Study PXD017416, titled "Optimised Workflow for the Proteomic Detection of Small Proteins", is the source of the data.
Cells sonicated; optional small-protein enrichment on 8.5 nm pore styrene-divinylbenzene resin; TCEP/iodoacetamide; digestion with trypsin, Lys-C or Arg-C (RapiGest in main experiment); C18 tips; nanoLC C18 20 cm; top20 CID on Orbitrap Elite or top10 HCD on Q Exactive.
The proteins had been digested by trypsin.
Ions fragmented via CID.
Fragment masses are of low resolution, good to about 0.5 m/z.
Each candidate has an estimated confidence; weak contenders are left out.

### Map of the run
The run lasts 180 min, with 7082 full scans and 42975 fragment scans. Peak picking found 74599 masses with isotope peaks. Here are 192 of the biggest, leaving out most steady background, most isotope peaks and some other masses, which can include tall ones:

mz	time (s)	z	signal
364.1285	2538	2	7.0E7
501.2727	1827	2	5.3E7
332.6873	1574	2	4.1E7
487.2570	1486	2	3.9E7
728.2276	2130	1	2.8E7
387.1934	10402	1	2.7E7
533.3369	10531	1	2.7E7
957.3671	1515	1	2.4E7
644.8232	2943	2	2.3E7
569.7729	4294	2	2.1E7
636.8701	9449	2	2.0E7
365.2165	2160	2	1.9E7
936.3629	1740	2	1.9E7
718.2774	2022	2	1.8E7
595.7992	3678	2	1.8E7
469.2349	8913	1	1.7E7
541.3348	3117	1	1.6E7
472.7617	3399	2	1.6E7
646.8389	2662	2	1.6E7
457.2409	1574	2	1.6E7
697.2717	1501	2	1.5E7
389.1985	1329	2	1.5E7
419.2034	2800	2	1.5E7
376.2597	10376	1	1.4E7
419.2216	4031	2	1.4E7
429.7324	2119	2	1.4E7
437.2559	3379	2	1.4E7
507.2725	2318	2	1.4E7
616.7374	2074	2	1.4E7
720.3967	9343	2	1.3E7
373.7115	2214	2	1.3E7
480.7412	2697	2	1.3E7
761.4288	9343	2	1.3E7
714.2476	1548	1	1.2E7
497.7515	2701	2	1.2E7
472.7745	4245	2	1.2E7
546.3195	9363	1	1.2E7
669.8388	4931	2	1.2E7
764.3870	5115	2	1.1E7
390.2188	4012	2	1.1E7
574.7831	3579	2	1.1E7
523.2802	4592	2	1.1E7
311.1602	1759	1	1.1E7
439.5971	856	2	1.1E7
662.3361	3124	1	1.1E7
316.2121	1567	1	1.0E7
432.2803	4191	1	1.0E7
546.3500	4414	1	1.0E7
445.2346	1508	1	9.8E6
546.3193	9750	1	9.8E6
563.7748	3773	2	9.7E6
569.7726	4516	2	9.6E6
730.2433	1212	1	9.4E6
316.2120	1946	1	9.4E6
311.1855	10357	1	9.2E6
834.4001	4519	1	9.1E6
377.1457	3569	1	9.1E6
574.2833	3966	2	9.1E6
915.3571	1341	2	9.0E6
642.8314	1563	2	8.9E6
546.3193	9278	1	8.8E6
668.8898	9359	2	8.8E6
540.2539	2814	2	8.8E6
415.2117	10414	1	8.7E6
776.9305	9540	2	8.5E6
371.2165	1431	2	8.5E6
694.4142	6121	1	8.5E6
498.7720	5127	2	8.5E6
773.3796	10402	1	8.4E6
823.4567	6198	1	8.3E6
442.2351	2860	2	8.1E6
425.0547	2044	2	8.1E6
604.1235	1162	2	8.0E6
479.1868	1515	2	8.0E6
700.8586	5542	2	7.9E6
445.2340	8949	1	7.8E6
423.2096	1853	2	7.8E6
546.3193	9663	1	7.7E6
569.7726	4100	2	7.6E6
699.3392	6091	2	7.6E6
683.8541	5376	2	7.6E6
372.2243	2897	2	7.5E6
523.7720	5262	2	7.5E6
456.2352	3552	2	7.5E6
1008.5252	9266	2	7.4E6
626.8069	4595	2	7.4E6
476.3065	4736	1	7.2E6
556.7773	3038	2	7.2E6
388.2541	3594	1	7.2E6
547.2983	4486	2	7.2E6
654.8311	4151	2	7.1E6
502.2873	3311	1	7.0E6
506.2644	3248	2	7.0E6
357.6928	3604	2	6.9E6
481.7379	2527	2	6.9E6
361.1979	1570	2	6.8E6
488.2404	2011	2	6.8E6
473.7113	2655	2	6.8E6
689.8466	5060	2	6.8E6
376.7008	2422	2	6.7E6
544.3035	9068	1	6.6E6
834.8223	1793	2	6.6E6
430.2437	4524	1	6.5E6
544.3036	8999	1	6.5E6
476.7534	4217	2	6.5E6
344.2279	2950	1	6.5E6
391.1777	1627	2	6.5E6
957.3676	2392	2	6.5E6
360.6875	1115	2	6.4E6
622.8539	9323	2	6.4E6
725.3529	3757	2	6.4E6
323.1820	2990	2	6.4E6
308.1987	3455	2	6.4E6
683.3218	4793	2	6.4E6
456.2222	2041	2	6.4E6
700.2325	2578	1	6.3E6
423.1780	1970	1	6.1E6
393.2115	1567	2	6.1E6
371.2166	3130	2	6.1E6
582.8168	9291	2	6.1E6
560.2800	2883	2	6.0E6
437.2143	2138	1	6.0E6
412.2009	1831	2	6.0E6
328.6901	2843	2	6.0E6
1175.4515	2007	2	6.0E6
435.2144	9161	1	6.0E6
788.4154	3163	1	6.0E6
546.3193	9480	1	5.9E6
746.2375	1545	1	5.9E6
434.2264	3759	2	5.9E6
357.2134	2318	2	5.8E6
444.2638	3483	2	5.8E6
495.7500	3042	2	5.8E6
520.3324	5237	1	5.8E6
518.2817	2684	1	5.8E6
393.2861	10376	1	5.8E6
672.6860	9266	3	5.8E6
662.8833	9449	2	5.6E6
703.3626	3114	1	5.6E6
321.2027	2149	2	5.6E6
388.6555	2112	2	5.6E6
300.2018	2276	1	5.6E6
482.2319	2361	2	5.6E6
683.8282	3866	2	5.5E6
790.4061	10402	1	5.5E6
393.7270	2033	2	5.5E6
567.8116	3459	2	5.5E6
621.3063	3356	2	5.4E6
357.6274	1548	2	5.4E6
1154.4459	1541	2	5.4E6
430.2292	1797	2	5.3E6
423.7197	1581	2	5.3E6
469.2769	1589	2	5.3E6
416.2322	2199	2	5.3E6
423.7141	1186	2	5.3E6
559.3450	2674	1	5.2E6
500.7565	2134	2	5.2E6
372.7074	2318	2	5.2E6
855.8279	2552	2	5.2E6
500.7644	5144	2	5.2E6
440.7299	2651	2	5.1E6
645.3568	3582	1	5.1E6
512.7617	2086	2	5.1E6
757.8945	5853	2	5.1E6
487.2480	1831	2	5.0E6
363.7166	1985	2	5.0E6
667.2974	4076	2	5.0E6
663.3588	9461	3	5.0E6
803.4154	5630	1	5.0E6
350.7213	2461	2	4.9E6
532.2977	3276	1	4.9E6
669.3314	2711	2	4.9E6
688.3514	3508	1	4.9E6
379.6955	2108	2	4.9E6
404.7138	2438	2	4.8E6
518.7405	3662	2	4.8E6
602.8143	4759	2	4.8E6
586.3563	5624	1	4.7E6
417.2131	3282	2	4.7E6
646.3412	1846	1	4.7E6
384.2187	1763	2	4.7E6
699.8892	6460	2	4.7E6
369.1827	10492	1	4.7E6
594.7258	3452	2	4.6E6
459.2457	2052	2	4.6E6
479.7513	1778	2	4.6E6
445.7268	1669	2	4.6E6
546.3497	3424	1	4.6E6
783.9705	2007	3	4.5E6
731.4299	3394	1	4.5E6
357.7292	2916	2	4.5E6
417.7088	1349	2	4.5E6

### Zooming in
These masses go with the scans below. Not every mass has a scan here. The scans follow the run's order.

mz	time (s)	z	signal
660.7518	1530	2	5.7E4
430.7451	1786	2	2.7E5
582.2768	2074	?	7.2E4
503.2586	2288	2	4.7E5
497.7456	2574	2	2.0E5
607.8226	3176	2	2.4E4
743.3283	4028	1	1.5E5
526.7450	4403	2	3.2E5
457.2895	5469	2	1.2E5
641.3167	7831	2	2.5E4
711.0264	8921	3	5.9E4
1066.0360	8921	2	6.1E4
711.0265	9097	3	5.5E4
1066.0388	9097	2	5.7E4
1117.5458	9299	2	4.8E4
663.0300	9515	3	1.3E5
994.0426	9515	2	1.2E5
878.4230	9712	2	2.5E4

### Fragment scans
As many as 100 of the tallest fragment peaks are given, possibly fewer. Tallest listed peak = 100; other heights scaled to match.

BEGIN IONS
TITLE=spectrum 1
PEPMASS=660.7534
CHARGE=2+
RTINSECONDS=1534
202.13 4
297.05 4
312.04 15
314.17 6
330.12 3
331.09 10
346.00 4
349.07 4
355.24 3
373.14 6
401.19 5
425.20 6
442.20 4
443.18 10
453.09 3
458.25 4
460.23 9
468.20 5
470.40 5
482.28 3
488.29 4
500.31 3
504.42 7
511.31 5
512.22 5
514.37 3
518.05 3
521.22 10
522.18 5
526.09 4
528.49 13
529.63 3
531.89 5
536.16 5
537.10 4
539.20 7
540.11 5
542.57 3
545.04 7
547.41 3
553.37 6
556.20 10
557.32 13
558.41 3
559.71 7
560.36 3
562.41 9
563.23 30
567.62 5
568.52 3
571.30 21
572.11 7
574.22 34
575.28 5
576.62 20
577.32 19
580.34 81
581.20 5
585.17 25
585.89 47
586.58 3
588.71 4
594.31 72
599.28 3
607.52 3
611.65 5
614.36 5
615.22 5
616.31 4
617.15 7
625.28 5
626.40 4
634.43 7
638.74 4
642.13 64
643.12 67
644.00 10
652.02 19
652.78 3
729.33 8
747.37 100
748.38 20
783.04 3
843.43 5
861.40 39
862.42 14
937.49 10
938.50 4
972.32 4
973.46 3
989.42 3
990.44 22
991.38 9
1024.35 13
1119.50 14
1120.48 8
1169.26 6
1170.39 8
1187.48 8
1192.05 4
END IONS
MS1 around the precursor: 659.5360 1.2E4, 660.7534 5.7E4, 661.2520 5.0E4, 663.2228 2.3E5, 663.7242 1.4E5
Candidate: SNEENPEHSYD, confident
Explained peaks: [(202.13, "b2"), (314.17, "b3-NH3"), (331.09, "b3"), (442.20, "b4-H2O"), (443.18, "b4-NH3"), (460.23, "b4"), (521.22, "y4"), (556.20, "b5-H2O"), (557.32, "b5-NH3"), (558.41, "b5-NH3 M+1"), (574.22, "b5"), (575.28, "b5 M+1"), (594.31, "b10 2+"), (652.02, "precursor-H2O 2+"), (729.33, "y6-H2O"), (747.37, "y6"), (748.38, "y6 M+1"), (843.43, "y7-H2O"), (861.40, "y7"), (862.42, "y7 M+1"), (937.49, "b8"), (938.50, "b8 M+1"), (990.44, "y8"), (991.38, "y8 M+1"), (1024.35, "b9"), (1119.50, "y9"), (1120.48, "y9 M+1"), (1187.48, "b10")]

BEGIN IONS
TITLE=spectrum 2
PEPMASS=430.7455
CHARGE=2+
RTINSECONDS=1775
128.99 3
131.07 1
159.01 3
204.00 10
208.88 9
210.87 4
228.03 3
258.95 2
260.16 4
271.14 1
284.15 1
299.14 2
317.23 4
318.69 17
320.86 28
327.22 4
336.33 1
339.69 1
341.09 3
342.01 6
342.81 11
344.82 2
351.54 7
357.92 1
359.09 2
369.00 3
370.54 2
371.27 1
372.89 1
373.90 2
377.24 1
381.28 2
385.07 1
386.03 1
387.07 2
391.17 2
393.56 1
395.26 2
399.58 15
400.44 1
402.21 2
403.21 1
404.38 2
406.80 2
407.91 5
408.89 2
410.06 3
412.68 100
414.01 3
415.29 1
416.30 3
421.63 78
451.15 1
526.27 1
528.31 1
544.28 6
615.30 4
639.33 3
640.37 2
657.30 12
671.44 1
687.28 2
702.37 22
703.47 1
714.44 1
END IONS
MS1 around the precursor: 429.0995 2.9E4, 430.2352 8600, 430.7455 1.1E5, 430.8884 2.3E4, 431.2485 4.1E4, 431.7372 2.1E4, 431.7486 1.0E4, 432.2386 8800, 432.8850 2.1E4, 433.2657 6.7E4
Candidate: GTSAQVLGK, confident
Explained peaks: [(128.99, "y1-H2O"), (159.01, "b2"), (204.00, "y2"), (208.88, "y4 2+"), (228.03, "b3-H2O"), (342.81, "y7-H2O 2+"), (416.30, "y4"), (421.63, "precursor-H2O 2+"), (615.30, "y6"), (639.33, "b7-H2O"), (657.30, "b7"), (702.37, "y7"), (703.47, "y7 M+1")]

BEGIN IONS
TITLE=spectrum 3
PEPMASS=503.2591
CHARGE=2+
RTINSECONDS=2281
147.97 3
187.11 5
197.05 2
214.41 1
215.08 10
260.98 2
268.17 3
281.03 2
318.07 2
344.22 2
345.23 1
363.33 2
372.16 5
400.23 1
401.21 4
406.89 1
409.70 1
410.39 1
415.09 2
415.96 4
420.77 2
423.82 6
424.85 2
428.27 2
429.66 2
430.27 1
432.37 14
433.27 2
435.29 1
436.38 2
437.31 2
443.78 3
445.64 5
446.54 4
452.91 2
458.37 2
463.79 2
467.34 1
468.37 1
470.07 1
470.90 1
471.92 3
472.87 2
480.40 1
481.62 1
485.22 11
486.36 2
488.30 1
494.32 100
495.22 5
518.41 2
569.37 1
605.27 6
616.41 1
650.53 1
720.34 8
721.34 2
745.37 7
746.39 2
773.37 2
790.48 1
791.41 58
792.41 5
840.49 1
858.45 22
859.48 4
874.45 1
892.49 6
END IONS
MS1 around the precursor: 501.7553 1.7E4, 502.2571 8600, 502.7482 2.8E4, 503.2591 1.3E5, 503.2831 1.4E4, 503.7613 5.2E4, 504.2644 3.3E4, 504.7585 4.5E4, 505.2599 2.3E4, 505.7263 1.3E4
Candidate: LTADSKEIE, confident
Explained peaks: [(147.97, "y1"), (187.11, "a2"), (215.08, "b2"), (268.17, "b3-H2O"), (372.16, "y3-H2O"), (401.21, "b4"), (494.32, "precursor-H2O 2+"), (605.27, "y5"), (720.34, "y6"), (721.34, "y6 M+1"), (745.37, "b7"), (746.39, "b7 M+1"), (791.41, "y7"), (792.41, "y7 M+1"), (858.45, "b8"), (859.48, "b8 M+1"), (892.49, "y8")]

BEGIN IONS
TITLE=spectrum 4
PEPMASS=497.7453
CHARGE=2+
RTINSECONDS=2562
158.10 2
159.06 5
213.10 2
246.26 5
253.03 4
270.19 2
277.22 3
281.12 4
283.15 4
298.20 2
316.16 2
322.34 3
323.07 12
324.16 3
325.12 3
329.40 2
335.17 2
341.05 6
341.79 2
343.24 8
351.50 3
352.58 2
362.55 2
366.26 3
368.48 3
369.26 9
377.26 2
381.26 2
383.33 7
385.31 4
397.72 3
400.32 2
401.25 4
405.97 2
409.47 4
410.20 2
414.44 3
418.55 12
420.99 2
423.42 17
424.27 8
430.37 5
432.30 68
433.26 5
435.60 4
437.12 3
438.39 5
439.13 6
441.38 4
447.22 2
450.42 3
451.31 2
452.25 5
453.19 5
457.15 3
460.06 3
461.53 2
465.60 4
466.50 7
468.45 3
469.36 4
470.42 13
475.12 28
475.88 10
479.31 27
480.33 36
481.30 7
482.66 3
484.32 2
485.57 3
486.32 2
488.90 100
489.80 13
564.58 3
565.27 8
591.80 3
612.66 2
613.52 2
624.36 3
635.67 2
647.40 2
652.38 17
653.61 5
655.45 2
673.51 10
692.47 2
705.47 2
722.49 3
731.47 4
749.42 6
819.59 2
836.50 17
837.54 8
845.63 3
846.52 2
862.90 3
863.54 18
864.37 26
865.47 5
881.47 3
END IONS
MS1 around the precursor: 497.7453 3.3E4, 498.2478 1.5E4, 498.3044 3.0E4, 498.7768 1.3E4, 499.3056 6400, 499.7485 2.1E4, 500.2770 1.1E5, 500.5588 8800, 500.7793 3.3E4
Candidate: TGYKDSPNL, confident
Explained peaks: [(159.06, "b2"), (246.26, "y2"), (343.24, "y3"), (430.37, "y4"), (432.30, "b4-H2O or b8 2+"), (488.90, "precursor-H2O 2+"), (565.27, "b5"), (652.38, "b6"), (655.45, "y6-H2O"), (673.51, "y6"), (731.47, "b7-H2O"), (749.42, "b7"), (836.50, "y7"), (837.54, "y7 M+1"), (863.54, "b8")]

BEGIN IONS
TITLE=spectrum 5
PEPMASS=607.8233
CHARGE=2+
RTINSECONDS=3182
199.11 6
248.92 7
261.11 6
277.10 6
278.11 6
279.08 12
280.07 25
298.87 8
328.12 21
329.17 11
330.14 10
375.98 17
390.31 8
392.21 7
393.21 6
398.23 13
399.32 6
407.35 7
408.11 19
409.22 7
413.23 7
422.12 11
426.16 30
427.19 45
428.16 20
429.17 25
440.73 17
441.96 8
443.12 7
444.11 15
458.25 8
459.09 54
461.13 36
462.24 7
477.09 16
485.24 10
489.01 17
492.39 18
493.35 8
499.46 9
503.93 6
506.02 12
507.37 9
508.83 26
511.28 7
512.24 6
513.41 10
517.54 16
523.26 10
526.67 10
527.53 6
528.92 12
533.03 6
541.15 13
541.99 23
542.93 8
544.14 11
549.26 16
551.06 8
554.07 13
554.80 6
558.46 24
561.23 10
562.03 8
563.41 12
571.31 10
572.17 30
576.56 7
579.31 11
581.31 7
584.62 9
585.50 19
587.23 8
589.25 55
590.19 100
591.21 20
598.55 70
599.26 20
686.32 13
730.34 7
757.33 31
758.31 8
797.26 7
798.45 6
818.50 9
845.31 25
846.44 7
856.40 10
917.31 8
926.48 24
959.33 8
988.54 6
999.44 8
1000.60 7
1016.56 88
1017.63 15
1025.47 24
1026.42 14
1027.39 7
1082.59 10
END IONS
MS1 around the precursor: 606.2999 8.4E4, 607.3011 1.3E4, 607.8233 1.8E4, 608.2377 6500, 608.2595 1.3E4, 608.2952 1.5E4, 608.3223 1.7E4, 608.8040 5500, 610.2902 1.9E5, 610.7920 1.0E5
Candidate: VVGNDKALEVGN, confident
Explained peaks: [(199.11, "b2"), (485.24, "b5"), (508.83, "y10 2+"), (558.46, "y11 2+"), (598.55, "precursor-H2O 2+"), (730.34, "y7"), (797.26, "b8"), (845.31, "y8"), (846.44, "y8 M+1"), (926.48, "b9"), (959.33, "y9"), (999.44, "y10-NH3"), (1016.56, "y10"), (1017.63, "y10 M+1"), (1025.47, "b10"), (1026.42, "b10 M+1"), (1082.59, "b11")]

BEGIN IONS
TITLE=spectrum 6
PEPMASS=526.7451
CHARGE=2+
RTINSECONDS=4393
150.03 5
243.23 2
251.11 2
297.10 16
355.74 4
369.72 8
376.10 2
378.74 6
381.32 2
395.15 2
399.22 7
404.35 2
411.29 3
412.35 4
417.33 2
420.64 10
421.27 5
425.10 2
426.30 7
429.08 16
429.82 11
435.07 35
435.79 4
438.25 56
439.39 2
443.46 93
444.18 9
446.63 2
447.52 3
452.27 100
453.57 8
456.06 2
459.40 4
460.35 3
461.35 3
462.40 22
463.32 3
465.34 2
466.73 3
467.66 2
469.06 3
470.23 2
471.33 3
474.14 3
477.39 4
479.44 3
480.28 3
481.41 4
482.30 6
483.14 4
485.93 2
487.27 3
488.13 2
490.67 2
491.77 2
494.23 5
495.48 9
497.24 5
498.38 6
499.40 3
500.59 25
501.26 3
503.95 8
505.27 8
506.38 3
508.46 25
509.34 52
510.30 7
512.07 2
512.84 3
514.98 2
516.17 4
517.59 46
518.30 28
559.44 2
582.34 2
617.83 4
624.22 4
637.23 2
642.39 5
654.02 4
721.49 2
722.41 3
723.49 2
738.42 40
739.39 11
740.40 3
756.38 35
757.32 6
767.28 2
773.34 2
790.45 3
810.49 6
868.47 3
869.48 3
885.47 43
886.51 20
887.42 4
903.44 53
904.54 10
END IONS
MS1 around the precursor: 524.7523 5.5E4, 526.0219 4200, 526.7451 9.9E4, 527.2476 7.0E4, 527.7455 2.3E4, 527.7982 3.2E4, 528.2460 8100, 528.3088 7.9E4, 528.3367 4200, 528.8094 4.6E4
Candidate: ELRENNFM, confident
Explained peaks: [(150.03, "y1"), (297.10, "y2"), (381.32, "b3-H2O"), (399.22, "b3"), (411.29, "y3"), (452.27, "b7 2+"), (462.40, "y7 2+"), (517.59, "precursor-H2O 2+"), (624.22, "b5-H2O"), (642.39, "b5"), (738.42, "b6-H2O"), (756.38, "b6"), (757.32, "b6 M+1"), (885.47, "b7-H2O"), (886.51, "b7-H2O M+1"), (903.44, "b7"), (904.54, "b7 M+1")]

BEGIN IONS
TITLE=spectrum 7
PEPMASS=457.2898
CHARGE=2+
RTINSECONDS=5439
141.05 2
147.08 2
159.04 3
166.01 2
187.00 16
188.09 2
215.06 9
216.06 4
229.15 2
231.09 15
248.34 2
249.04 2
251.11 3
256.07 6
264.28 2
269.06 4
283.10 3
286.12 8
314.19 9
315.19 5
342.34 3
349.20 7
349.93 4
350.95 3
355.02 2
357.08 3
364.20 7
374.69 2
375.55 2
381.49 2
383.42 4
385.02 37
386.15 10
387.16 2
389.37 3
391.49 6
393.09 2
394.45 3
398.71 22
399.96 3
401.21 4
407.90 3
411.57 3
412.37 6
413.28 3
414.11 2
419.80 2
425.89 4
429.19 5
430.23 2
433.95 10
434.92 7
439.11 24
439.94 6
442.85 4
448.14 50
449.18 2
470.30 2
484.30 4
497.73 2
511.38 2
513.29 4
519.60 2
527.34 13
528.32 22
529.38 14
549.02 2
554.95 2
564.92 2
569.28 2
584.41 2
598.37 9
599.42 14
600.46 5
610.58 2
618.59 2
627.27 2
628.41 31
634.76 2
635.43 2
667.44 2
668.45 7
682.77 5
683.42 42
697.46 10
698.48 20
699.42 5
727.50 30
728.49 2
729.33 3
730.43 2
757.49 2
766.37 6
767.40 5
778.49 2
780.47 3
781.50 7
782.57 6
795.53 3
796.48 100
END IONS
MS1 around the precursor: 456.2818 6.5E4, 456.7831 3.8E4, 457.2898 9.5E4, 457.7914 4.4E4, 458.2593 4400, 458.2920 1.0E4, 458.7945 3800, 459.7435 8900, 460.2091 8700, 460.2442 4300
Candidate: GEVVKAVIV, confident
Explained peaks: [(159.04, "a2"), (187.00, "b2"), (231.09, "y2"), (286.12, "b3"), (385.02, "b4"), (386.15, "b4 M+1"), (398.71, "b8 2+"), (401.21, "y4"), (448.14, "precursor-H2O 2+"), (513.29, "b5"), (529.38, "y5"), (628.41, "y6"), (683.42, "b7"), (727.50, "y7"), (728.49, "y7 M+1"), (796.48, "b8")]

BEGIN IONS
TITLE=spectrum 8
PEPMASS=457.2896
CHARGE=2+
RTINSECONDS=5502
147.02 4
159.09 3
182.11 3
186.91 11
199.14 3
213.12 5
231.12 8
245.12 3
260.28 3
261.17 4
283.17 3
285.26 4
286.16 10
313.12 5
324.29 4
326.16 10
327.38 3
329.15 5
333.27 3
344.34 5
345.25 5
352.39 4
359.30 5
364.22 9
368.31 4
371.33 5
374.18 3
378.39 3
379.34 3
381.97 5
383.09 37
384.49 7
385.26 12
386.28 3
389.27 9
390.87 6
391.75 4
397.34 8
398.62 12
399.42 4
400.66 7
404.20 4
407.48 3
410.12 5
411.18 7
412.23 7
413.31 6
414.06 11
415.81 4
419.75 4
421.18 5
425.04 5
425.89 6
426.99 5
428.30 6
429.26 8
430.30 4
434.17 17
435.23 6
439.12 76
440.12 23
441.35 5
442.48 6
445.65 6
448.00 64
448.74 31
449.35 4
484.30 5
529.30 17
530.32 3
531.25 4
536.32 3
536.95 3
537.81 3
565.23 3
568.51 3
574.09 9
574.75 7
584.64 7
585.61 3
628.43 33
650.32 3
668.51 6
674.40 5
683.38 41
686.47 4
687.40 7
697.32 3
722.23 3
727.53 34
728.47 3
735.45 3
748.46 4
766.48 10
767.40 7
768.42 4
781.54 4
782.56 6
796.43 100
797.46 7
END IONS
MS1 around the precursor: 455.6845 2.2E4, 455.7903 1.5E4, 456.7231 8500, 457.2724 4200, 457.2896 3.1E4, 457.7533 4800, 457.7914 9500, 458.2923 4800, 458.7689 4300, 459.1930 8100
Same precursor as scan 7. Recurring here: scan 7's b3, b4, b7, b8, y2, y5, y6 and y7.
Candidate: GEVVKAVIV, confident
Explained peaks: [(159.09, "a2"), (186.91, "b2"), (213.12, "y2-H2O"), (231.12, "y2"), (286.16, "b3"), (364.22, "y7 2+"), (385.26, "b4"), (386.28, "b4 M+1"), (429.26, "y8 2+"), (448.00, "precursor-H2O 2+"), (529.30, "y5"), (530.32, "y5 M+1"), (628.43, "y6"), (683.38, "b7"), (727.53, "y7"), (728.47, "y7 M+1"), (796.43, "b8"), (797.46, "b8 M+1")]

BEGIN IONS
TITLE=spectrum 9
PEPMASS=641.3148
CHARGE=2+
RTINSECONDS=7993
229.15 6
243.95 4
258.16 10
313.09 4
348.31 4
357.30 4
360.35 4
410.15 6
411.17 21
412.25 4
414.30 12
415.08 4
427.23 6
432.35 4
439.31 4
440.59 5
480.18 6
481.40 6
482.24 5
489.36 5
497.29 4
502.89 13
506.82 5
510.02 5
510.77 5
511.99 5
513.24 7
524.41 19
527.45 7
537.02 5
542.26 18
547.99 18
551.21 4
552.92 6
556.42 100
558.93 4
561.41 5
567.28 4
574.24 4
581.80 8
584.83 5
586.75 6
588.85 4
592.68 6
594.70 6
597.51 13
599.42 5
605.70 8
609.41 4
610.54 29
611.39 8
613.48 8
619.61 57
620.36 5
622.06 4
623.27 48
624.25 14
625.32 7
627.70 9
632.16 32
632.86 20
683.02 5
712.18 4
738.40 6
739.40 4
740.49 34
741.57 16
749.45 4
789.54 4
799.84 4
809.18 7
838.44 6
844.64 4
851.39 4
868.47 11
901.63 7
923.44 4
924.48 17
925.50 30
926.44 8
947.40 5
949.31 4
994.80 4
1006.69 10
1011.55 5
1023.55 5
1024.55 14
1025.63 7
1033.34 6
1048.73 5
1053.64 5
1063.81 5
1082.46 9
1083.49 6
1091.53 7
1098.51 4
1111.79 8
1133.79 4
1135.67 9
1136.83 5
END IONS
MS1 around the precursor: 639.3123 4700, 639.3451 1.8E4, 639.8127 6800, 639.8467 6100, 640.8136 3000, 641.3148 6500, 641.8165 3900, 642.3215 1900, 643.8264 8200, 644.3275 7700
Candidate: GLWGQGPFYEK, confident
Explained peaks: [(258.16, "y2-H2O"), (357.30, "b3"), (414.30, "b4"), (439.31, "y3"), (524.41, "b5-H2O"), (542.26, "b5"), (556.42, "y9 2+"), (599.42, "b6"), (632.16, "precursor-H2O 2+"), (740.49, "y6"), (741.57, "y6 M+1"), (868.47, "y7"), (925.50, "y8"), (926.44, "y8 M+1"), (1006.69, "b9"), (1111.79, "y9"), (1135.67, "b10"), (1136.83, "b10 M+1")]

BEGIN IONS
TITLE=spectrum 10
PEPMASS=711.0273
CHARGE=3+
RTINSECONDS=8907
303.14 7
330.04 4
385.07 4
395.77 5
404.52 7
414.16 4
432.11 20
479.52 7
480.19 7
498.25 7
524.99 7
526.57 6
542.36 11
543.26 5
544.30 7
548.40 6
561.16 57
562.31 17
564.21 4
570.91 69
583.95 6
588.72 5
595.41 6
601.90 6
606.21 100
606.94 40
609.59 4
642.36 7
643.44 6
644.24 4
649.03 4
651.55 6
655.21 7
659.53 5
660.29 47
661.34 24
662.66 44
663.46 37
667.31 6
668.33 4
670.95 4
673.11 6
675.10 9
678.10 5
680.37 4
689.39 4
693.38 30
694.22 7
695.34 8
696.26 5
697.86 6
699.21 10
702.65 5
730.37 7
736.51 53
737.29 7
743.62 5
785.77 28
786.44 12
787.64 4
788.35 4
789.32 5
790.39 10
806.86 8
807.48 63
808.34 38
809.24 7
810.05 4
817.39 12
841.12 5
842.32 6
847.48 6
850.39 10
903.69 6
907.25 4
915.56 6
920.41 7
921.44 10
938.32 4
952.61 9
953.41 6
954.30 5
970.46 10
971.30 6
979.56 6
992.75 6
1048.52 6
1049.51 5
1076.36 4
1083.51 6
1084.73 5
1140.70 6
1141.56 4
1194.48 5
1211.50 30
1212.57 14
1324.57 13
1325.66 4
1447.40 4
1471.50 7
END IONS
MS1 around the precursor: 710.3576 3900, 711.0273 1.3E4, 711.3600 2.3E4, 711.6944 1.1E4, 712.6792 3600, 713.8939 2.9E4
Candidate: DPATITNEQLGALFVEEQR, confident
Explained peaks: [(303.14, "y2"), (385.07, "b4"), (414.16, "y3-H2O"), (432.11, "y3"), (480.19, "b5-H2O"), (498.25, "b5"), (542.36, "b10 2+"), (561.16, "y4"), (562.31, "y4 M+1"), (570.91, "b11 2+"), (606.21, "b12 2+"), (660.29, "y5"), (661.34, "y5 M+1"), (662.66, "b13 2+"), (736.51, "b14 2+"), (785.77, "b15 2+"), (789.32, "y6-H2O"), (790.39, "y6-NH3"), (807.48, "y6"), (808.34, "y6 M+1"), (817.39, "y14 2+"), (842.32, "b8"), (850.39, "b16 2+"), (920.41, "y7"), (970.46, "b9"), (971.30, "b9 M+1"), (1048.52, "y9"), (1049.51, "y9 M+1"), (1083.51, "b10"), (1211.50, "b12"), (1212.57, "b12 M+1"), (1324.57, "b13"), (1325.66, "b13 M+1")]

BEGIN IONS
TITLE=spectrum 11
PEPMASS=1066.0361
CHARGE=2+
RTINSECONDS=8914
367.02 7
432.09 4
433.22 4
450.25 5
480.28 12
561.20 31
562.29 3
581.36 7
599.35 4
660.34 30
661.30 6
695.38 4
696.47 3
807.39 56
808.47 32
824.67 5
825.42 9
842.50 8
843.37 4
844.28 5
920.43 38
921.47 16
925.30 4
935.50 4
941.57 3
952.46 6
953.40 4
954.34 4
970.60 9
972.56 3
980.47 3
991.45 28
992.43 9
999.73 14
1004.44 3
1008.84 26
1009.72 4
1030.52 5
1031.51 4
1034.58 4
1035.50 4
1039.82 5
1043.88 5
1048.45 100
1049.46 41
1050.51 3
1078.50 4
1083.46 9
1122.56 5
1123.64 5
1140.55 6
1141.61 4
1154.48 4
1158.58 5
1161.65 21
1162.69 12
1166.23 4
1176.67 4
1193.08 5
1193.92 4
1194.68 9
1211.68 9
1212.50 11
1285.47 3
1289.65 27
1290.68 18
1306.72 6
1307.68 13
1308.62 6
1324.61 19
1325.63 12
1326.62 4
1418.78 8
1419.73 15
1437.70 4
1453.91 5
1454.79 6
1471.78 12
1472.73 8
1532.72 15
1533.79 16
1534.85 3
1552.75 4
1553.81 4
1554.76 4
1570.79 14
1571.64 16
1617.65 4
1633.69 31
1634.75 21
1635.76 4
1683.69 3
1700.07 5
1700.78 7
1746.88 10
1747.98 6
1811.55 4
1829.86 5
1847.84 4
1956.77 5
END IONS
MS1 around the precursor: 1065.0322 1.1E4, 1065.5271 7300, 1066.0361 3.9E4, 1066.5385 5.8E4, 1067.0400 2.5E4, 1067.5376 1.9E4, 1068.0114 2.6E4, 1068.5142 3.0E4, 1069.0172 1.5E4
Same neutral mass as scan 10, in a different charge state and at about the same time. Recurring here: that scan's b12, b13, y3, y4, y5, y6, y7 and y9.
Candidate: DPATITNEQLGALFVEEQR, confident
Explained peaks: [(367.02, "b4-H2O"), (432.09, "y3"), (480.28, "b5-H2O"), (561.20, "y4"), (562.29, "y4 M+1"), (599.35, "b6"), (660.34, "y5"), (661.30, "y5 M+1"), (695.38, "b7-H2O"), (807.39, "y6"), (808.47, "y6 M+1"), (825.42, "b8-NH3"), (842.50, "b8"), (843.37, "b8 M+1"), (920.43, "y7"), (921.47, "y7 M+1"), (952.46, "b9-H2O"), (991.45, "y8"), (992.43, "y8 M+1"), (1008.84, "y18 2+"), (1030.52, "y9-H2O"), (1048.45, "y9"), (1049.46, "y9 M+1"), (1083.46, "b10"), (1122.56, "b11-H2O"), (1140.55, "b11"), (1141.61, "b11 M+1"), (1161.65, "y10"), (1162.69, "y10 M+1"), (1211.68, "b12"), (1289.65, "y11"), (1290.68, "y11 M+1"), (1306.72, "b13-H2O"), (1307.68, "b13-NH3"), (1308.62, "b13-NH3 M+1"), (1324.61, "b13"), (1325.63, "b13 M+1"), (1418.78, "y12"), (1454.79, "b14-NH3"), (1471.78, "b14"), (1472.73, "b14 M+1"), (1532.72, "y13"), (1533.79, "y13 M+1"), (1552.75, "b15-H2O"), (1553.81, "b15-NH3"), (1554.76, "b15-NH3 M+1"), (1570.79, "b15"), (1571.64, "b15 M+1"), (1633.69, "y14"), (1634.75, "y14 M+1"), (1746.88, "y15"), (1747.98, "y15 M+1"), (1829.86, "y16-H2O"), (1847.84, "y16"), (1956.77, "b18")]

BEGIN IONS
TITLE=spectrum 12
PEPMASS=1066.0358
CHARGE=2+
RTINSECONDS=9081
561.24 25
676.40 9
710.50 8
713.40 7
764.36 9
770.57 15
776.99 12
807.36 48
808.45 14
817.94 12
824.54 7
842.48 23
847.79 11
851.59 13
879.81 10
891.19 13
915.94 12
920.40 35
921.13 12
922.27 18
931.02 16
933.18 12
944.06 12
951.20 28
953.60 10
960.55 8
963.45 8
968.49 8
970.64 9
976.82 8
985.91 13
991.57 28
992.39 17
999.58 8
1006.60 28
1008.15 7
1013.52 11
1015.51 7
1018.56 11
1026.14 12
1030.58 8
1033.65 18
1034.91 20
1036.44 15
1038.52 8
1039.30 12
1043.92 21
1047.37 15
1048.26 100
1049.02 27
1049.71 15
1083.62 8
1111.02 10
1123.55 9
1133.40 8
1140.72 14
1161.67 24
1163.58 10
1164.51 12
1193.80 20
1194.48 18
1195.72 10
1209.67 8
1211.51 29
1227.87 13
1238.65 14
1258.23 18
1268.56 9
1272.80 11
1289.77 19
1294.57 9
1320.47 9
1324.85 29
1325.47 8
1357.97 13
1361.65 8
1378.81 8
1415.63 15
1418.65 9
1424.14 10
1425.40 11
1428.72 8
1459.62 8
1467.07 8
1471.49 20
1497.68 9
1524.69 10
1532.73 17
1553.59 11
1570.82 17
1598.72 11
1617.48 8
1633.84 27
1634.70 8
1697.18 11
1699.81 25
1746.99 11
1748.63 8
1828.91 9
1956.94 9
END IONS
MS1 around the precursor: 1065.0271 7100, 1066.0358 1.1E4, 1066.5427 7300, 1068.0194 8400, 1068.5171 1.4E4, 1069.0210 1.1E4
Same precursor as scan 11, but 3 min later. Recurring here: that scan's y8, y9, y10, y11, y12, y13, y14 and y15.
Candidate: DPATITNEQLGALFVEEQR, confident
Explained peaks: [(561.24, "y4"), (713.40, "b7"), (807.36, "y6"), (808.45, "y6 M+1"), (824.54, "b8-H2O"), (842.48, "b8"), (920.40, "y7"), (970.64, "b9"), (991.57, "y8"), (992.39, "y8 M+1"), (999.58, "y18-H2O 2+"), (1030.58, "y9-H2O"), (1048.26, "y9"), (1083.62, "b10"), (1123.55, "b11-NH3"), (1140.72, "b11"), (1161.67, "y10"), (1194.48, "b12-NH3"), (1211.51, "b12"), (1289.77, "y11"), (1324.85, "b13"), (1418.65, "y12"), (1532.73, "y13"), (1570.82, "b15"), (1633.84, "y14"), (1634.70, "y14 M+1"), (1699.81, "b16"), (1746.99, "y15"), (1828.91, "b17"), (1956.94, "b18")]

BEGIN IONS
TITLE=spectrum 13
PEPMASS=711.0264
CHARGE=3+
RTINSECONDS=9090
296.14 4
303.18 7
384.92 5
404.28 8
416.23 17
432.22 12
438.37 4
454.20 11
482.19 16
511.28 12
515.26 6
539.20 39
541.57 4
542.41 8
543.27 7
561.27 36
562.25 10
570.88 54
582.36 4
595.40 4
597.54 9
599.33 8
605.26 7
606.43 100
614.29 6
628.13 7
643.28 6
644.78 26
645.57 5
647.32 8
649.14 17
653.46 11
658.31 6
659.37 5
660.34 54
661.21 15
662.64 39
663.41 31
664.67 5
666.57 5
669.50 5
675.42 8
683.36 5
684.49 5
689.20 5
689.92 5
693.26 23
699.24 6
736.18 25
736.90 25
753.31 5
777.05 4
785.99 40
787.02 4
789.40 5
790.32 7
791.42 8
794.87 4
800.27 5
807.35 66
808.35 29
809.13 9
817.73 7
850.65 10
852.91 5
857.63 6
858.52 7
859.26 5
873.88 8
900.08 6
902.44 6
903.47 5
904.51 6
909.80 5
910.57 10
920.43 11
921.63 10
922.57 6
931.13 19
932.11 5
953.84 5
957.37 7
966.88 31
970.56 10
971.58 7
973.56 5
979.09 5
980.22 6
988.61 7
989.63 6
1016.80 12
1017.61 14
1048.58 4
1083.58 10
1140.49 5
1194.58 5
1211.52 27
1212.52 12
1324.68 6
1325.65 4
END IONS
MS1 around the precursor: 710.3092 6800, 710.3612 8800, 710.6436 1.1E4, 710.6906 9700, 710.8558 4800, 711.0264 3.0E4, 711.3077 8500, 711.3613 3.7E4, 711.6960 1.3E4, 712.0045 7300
The same neutral mass as scan 11, in a different charge state, but 3 min later. Recurring here: scan 11's b12, b13, y3, y4, y5, y6, y7 and y9.
Candidate: DPATITNEQLGALFVEEQR, confident
Explained peaks: [(303.18, "y2"), (404.28, "y6 2+"), (432.22, "y3"), (561.27, "y4"), (562.25, "y4 M+1"), (570.88, "b11 2+"), (597.54, "b12-H2O 2+"), (599.33, "b6"), (606.43, "b12 2+"), (643.28, "y5-NH3"), (660.34, "y5"), (661.21, "y5 M+1"), (662.64, "b13 2+"), (736.18, "b14 2+"), (785.99, "b15 2+"), (789.40, "y6-H2O"), (807.35, "y6"), (808.35, "y6 M+1"), (850.65, "b16 2+"), (902.44, "y7-H2O"), (920.43, "y7"), (1048.58, "y9"), (1083.58, "b10"), (1140.49, "b11"), (1194.58, "b12-NH3"), (1211.52, "b12"), (1212.52, "b12 M+1"), (1324.68, "b13"), (1325.65, "b13 M+1")]

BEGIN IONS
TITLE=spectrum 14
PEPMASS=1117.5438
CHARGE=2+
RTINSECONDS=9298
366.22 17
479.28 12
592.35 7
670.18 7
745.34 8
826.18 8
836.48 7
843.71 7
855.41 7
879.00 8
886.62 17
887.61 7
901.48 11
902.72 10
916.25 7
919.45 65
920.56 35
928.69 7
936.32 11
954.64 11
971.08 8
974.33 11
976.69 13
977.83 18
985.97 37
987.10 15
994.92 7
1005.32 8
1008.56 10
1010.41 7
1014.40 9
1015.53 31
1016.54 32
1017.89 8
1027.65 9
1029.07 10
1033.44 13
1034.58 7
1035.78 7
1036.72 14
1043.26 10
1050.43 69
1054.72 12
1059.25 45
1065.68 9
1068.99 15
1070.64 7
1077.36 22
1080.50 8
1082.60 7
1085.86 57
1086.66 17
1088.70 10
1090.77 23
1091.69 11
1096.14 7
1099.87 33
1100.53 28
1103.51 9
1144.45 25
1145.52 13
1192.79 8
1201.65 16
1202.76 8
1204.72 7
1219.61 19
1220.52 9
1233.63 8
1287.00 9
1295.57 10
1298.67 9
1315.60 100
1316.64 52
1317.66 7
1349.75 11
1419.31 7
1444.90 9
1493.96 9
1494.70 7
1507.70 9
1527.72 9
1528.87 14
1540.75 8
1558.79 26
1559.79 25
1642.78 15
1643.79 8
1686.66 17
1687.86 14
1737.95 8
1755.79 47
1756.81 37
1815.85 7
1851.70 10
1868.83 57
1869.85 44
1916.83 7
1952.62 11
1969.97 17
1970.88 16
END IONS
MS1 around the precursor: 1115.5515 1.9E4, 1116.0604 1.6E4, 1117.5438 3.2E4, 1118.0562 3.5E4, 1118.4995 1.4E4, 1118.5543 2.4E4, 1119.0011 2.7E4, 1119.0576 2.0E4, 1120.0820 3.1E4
Candidate: VYGIDKPLEEGNPDDILTM(ox)V, confident
Explained peaks: [(366.22, "y3"), (479.28, "y4"), (592.35, "y5"), (745.34, "a7"), (886.62, "b8"), (887.61, "b8 M+1"), (901.48, "y16 2+ or y8-H2O"), (919.45, "y8"), (920.56, "y8 M+1"), (1015.53, "b9"), (1016.54, "y9-NH3"), (1033.44, "y9"), (1034.58, "y9 M+1"), (1059.25, "b19 2+ or y19-H2O 2+"), (1144.45, "b10"), (1145.52, "b10 M+1"), (1201.65, "b11"), (1202.76, "b11 M+1"), (1219.61, "y11"), (1220.52, "y11 M+1"), (1298.67, "b12-NH3"), (1315.60, "b12"), (1316.64, "b12 M+1"), (1527.72, "b14"), (1540.75, "y14-H2O"), (1558.79, "y14"), (1559.79, "y14 M+1"), (1642.78, "b15"), (1643.79, "b15 M+1"), (1686.66, "y15"), (1687.86, "y15 M+1"), (1737.95, "b16-H2O"), (1755.79, "b16"), (1756.81, "b16 M+1"), (1868.83, "b17"), (1869.85, "b17 M+1"), (1969.97, "b18"), (1970.88, "b18 M+1")]

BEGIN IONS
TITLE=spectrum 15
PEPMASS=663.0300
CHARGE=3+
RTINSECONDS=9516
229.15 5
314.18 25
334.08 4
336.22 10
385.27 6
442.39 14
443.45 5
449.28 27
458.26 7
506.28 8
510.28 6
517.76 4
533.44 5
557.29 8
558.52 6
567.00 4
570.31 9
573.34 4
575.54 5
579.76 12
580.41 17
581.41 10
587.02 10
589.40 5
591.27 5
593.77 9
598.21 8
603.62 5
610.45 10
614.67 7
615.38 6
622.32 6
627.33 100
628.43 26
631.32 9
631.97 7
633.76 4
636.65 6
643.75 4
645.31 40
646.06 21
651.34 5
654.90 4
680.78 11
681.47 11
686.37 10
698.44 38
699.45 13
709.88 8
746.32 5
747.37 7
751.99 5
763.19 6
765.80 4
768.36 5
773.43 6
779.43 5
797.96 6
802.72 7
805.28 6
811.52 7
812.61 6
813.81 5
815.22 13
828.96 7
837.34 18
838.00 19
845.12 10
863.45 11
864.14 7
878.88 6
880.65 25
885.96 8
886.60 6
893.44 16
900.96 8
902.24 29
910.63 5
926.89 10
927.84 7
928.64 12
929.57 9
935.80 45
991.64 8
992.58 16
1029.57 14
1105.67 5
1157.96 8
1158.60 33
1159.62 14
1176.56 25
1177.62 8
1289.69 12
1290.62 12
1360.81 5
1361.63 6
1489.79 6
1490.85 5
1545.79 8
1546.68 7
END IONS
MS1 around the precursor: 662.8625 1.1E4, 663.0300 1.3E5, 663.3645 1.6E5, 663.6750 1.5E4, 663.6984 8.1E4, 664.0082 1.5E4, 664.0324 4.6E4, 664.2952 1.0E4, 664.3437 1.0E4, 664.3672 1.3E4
Candidate: AIDSAVEELTFIAGQKPVV, confident
Explained peaks: [(314.18, "y3"), (442.39, "y4"), (443.45, "y4 M+1"), (458.26, "b5"), (506.28, "b10-H2O 2+"), (557.29, "b6"), (570.31, "y5"), (579.76, "b11-H2O 2+"), (587.02, "y11 2+"), (610.45, "y6-NH3"), (627.33, "y6"), (628.43, "y6 M+1"), (645.31, "b12 2+"), (651.34, "y12 2+"), (680.78, "b13 2+"), (686.37, "b7"), (698.44, "y7"), (699.45, "y7 M+1"), (773.43, "b15 2+"), (811.52, "y8"), (837.34, "b16 2+"), (885.96, "b17 2+"), (893.44, "y17-NH3 2+ or y17-H2O 2+"), (902.24, "y17 2+"), (935.80, "b18 2+"), (1029.57, "b10"), (1158.60, "b11-H2O"), (1159.62, "b11-H2O M+1"), (1176.56, "b11"), (1177.62, "b11 M+1"), (1289.69, "b12"), (1290.62, "b12 M+1"), (1360.81, "b13"), (1545.79, "b15"), (1546.68, "b15 M+1")]

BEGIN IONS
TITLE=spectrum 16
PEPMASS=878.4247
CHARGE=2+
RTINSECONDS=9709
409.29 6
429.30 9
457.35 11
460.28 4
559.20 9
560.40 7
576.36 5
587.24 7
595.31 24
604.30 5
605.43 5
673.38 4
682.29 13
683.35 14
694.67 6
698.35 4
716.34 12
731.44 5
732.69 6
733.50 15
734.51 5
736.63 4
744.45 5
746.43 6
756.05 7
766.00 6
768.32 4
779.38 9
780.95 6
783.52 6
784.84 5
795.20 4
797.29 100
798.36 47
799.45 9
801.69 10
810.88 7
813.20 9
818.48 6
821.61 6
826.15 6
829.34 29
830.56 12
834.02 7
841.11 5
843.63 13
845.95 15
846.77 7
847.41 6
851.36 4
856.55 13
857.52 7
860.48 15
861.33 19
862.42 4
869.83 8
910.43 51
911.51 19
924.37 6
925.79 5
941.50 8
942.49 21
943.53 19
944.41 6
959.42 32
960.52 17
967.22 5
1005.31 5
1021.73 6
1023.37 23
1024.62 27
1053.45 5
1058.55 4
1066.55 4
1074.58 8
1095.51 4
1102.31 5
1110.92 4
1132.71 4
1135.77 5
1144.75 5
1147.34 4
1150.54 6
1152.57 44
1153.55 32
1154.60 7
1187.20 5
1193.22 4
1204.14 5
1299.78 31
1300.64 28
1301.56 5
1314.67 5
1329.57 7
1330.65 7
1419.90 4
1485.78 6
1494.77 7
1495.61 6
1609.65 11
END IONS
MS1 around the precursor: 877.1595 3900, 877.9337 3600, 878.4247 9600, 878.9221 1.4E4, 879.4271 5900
Candidate: VGNWFELLDSWFDK, confident
Explained peaks: [(409.29, "y3"), (429.30, "a4"), (457.35, "b4"), (576.36, "a5"), (587.24, "b5-NH3"), (595.31, "y4"), (604.30, "b5"), (682.29, "y5"), (716.34, "b6-NH3"), (733.50, "b6"), (734.51, "b6 M+1"), (779.38, "y6-H2O"), (797.29, "y6"), (798.36, "y6 M+1"), (829.34, "b7-NH3"), (910.43, "y7"), (911.51, "y7 M+1"), (941.50, "b8-H2O"), (942.49, "b8-NH3"), (959.42, "b8"), (960.52, "b8 M+1"), (1023.37, "y8"), (1074.58, "b9"), (1152.57, "y9"), (1153.55, "y9 M+1"), (1299.78, "y10"), (1300.64, "y10 M+1"), (1329.57, "b11-H2O"), (1330.65, "b11-NH3"), (1485.78, "y11"), (1494.77, "b12"), (1495.61, "b12 M+1"), (1609.65, "b13")]

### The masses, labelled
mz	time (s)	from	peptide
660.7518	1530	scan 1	SNEENPEHSYD
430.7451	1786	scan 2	GTSAQVLGK
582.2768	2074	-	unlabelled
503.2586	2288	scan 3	LTADSKEIE
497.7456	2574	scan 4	TGYKDSPNL
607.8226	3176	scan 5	VVGNDKALEVGN
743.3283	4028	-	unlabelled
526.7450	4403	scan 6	ELRENNFM
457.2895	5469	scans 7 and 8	GEVVKAVIV
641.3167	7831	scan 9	GLWGQGPFYEK
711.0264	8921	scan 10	DPATITNEQLGALFVEEQR
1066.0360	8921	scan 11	DPATITNEQLGALFVEEQR
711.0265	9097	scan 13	DPATITNEQLGALFVEEQR
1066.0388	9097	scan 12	DPATITNEQLGALFVEEQR
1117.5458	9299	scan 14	VYGIDKPLEEGNPDDILTM(ox)V
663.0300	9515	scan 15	AIDSAVEELTFIAGQKPVV
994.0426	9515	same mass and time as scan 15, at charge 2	AIDSAVEELTFIAGQKPVV
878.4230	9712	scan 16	VGNWFELLDSWFDK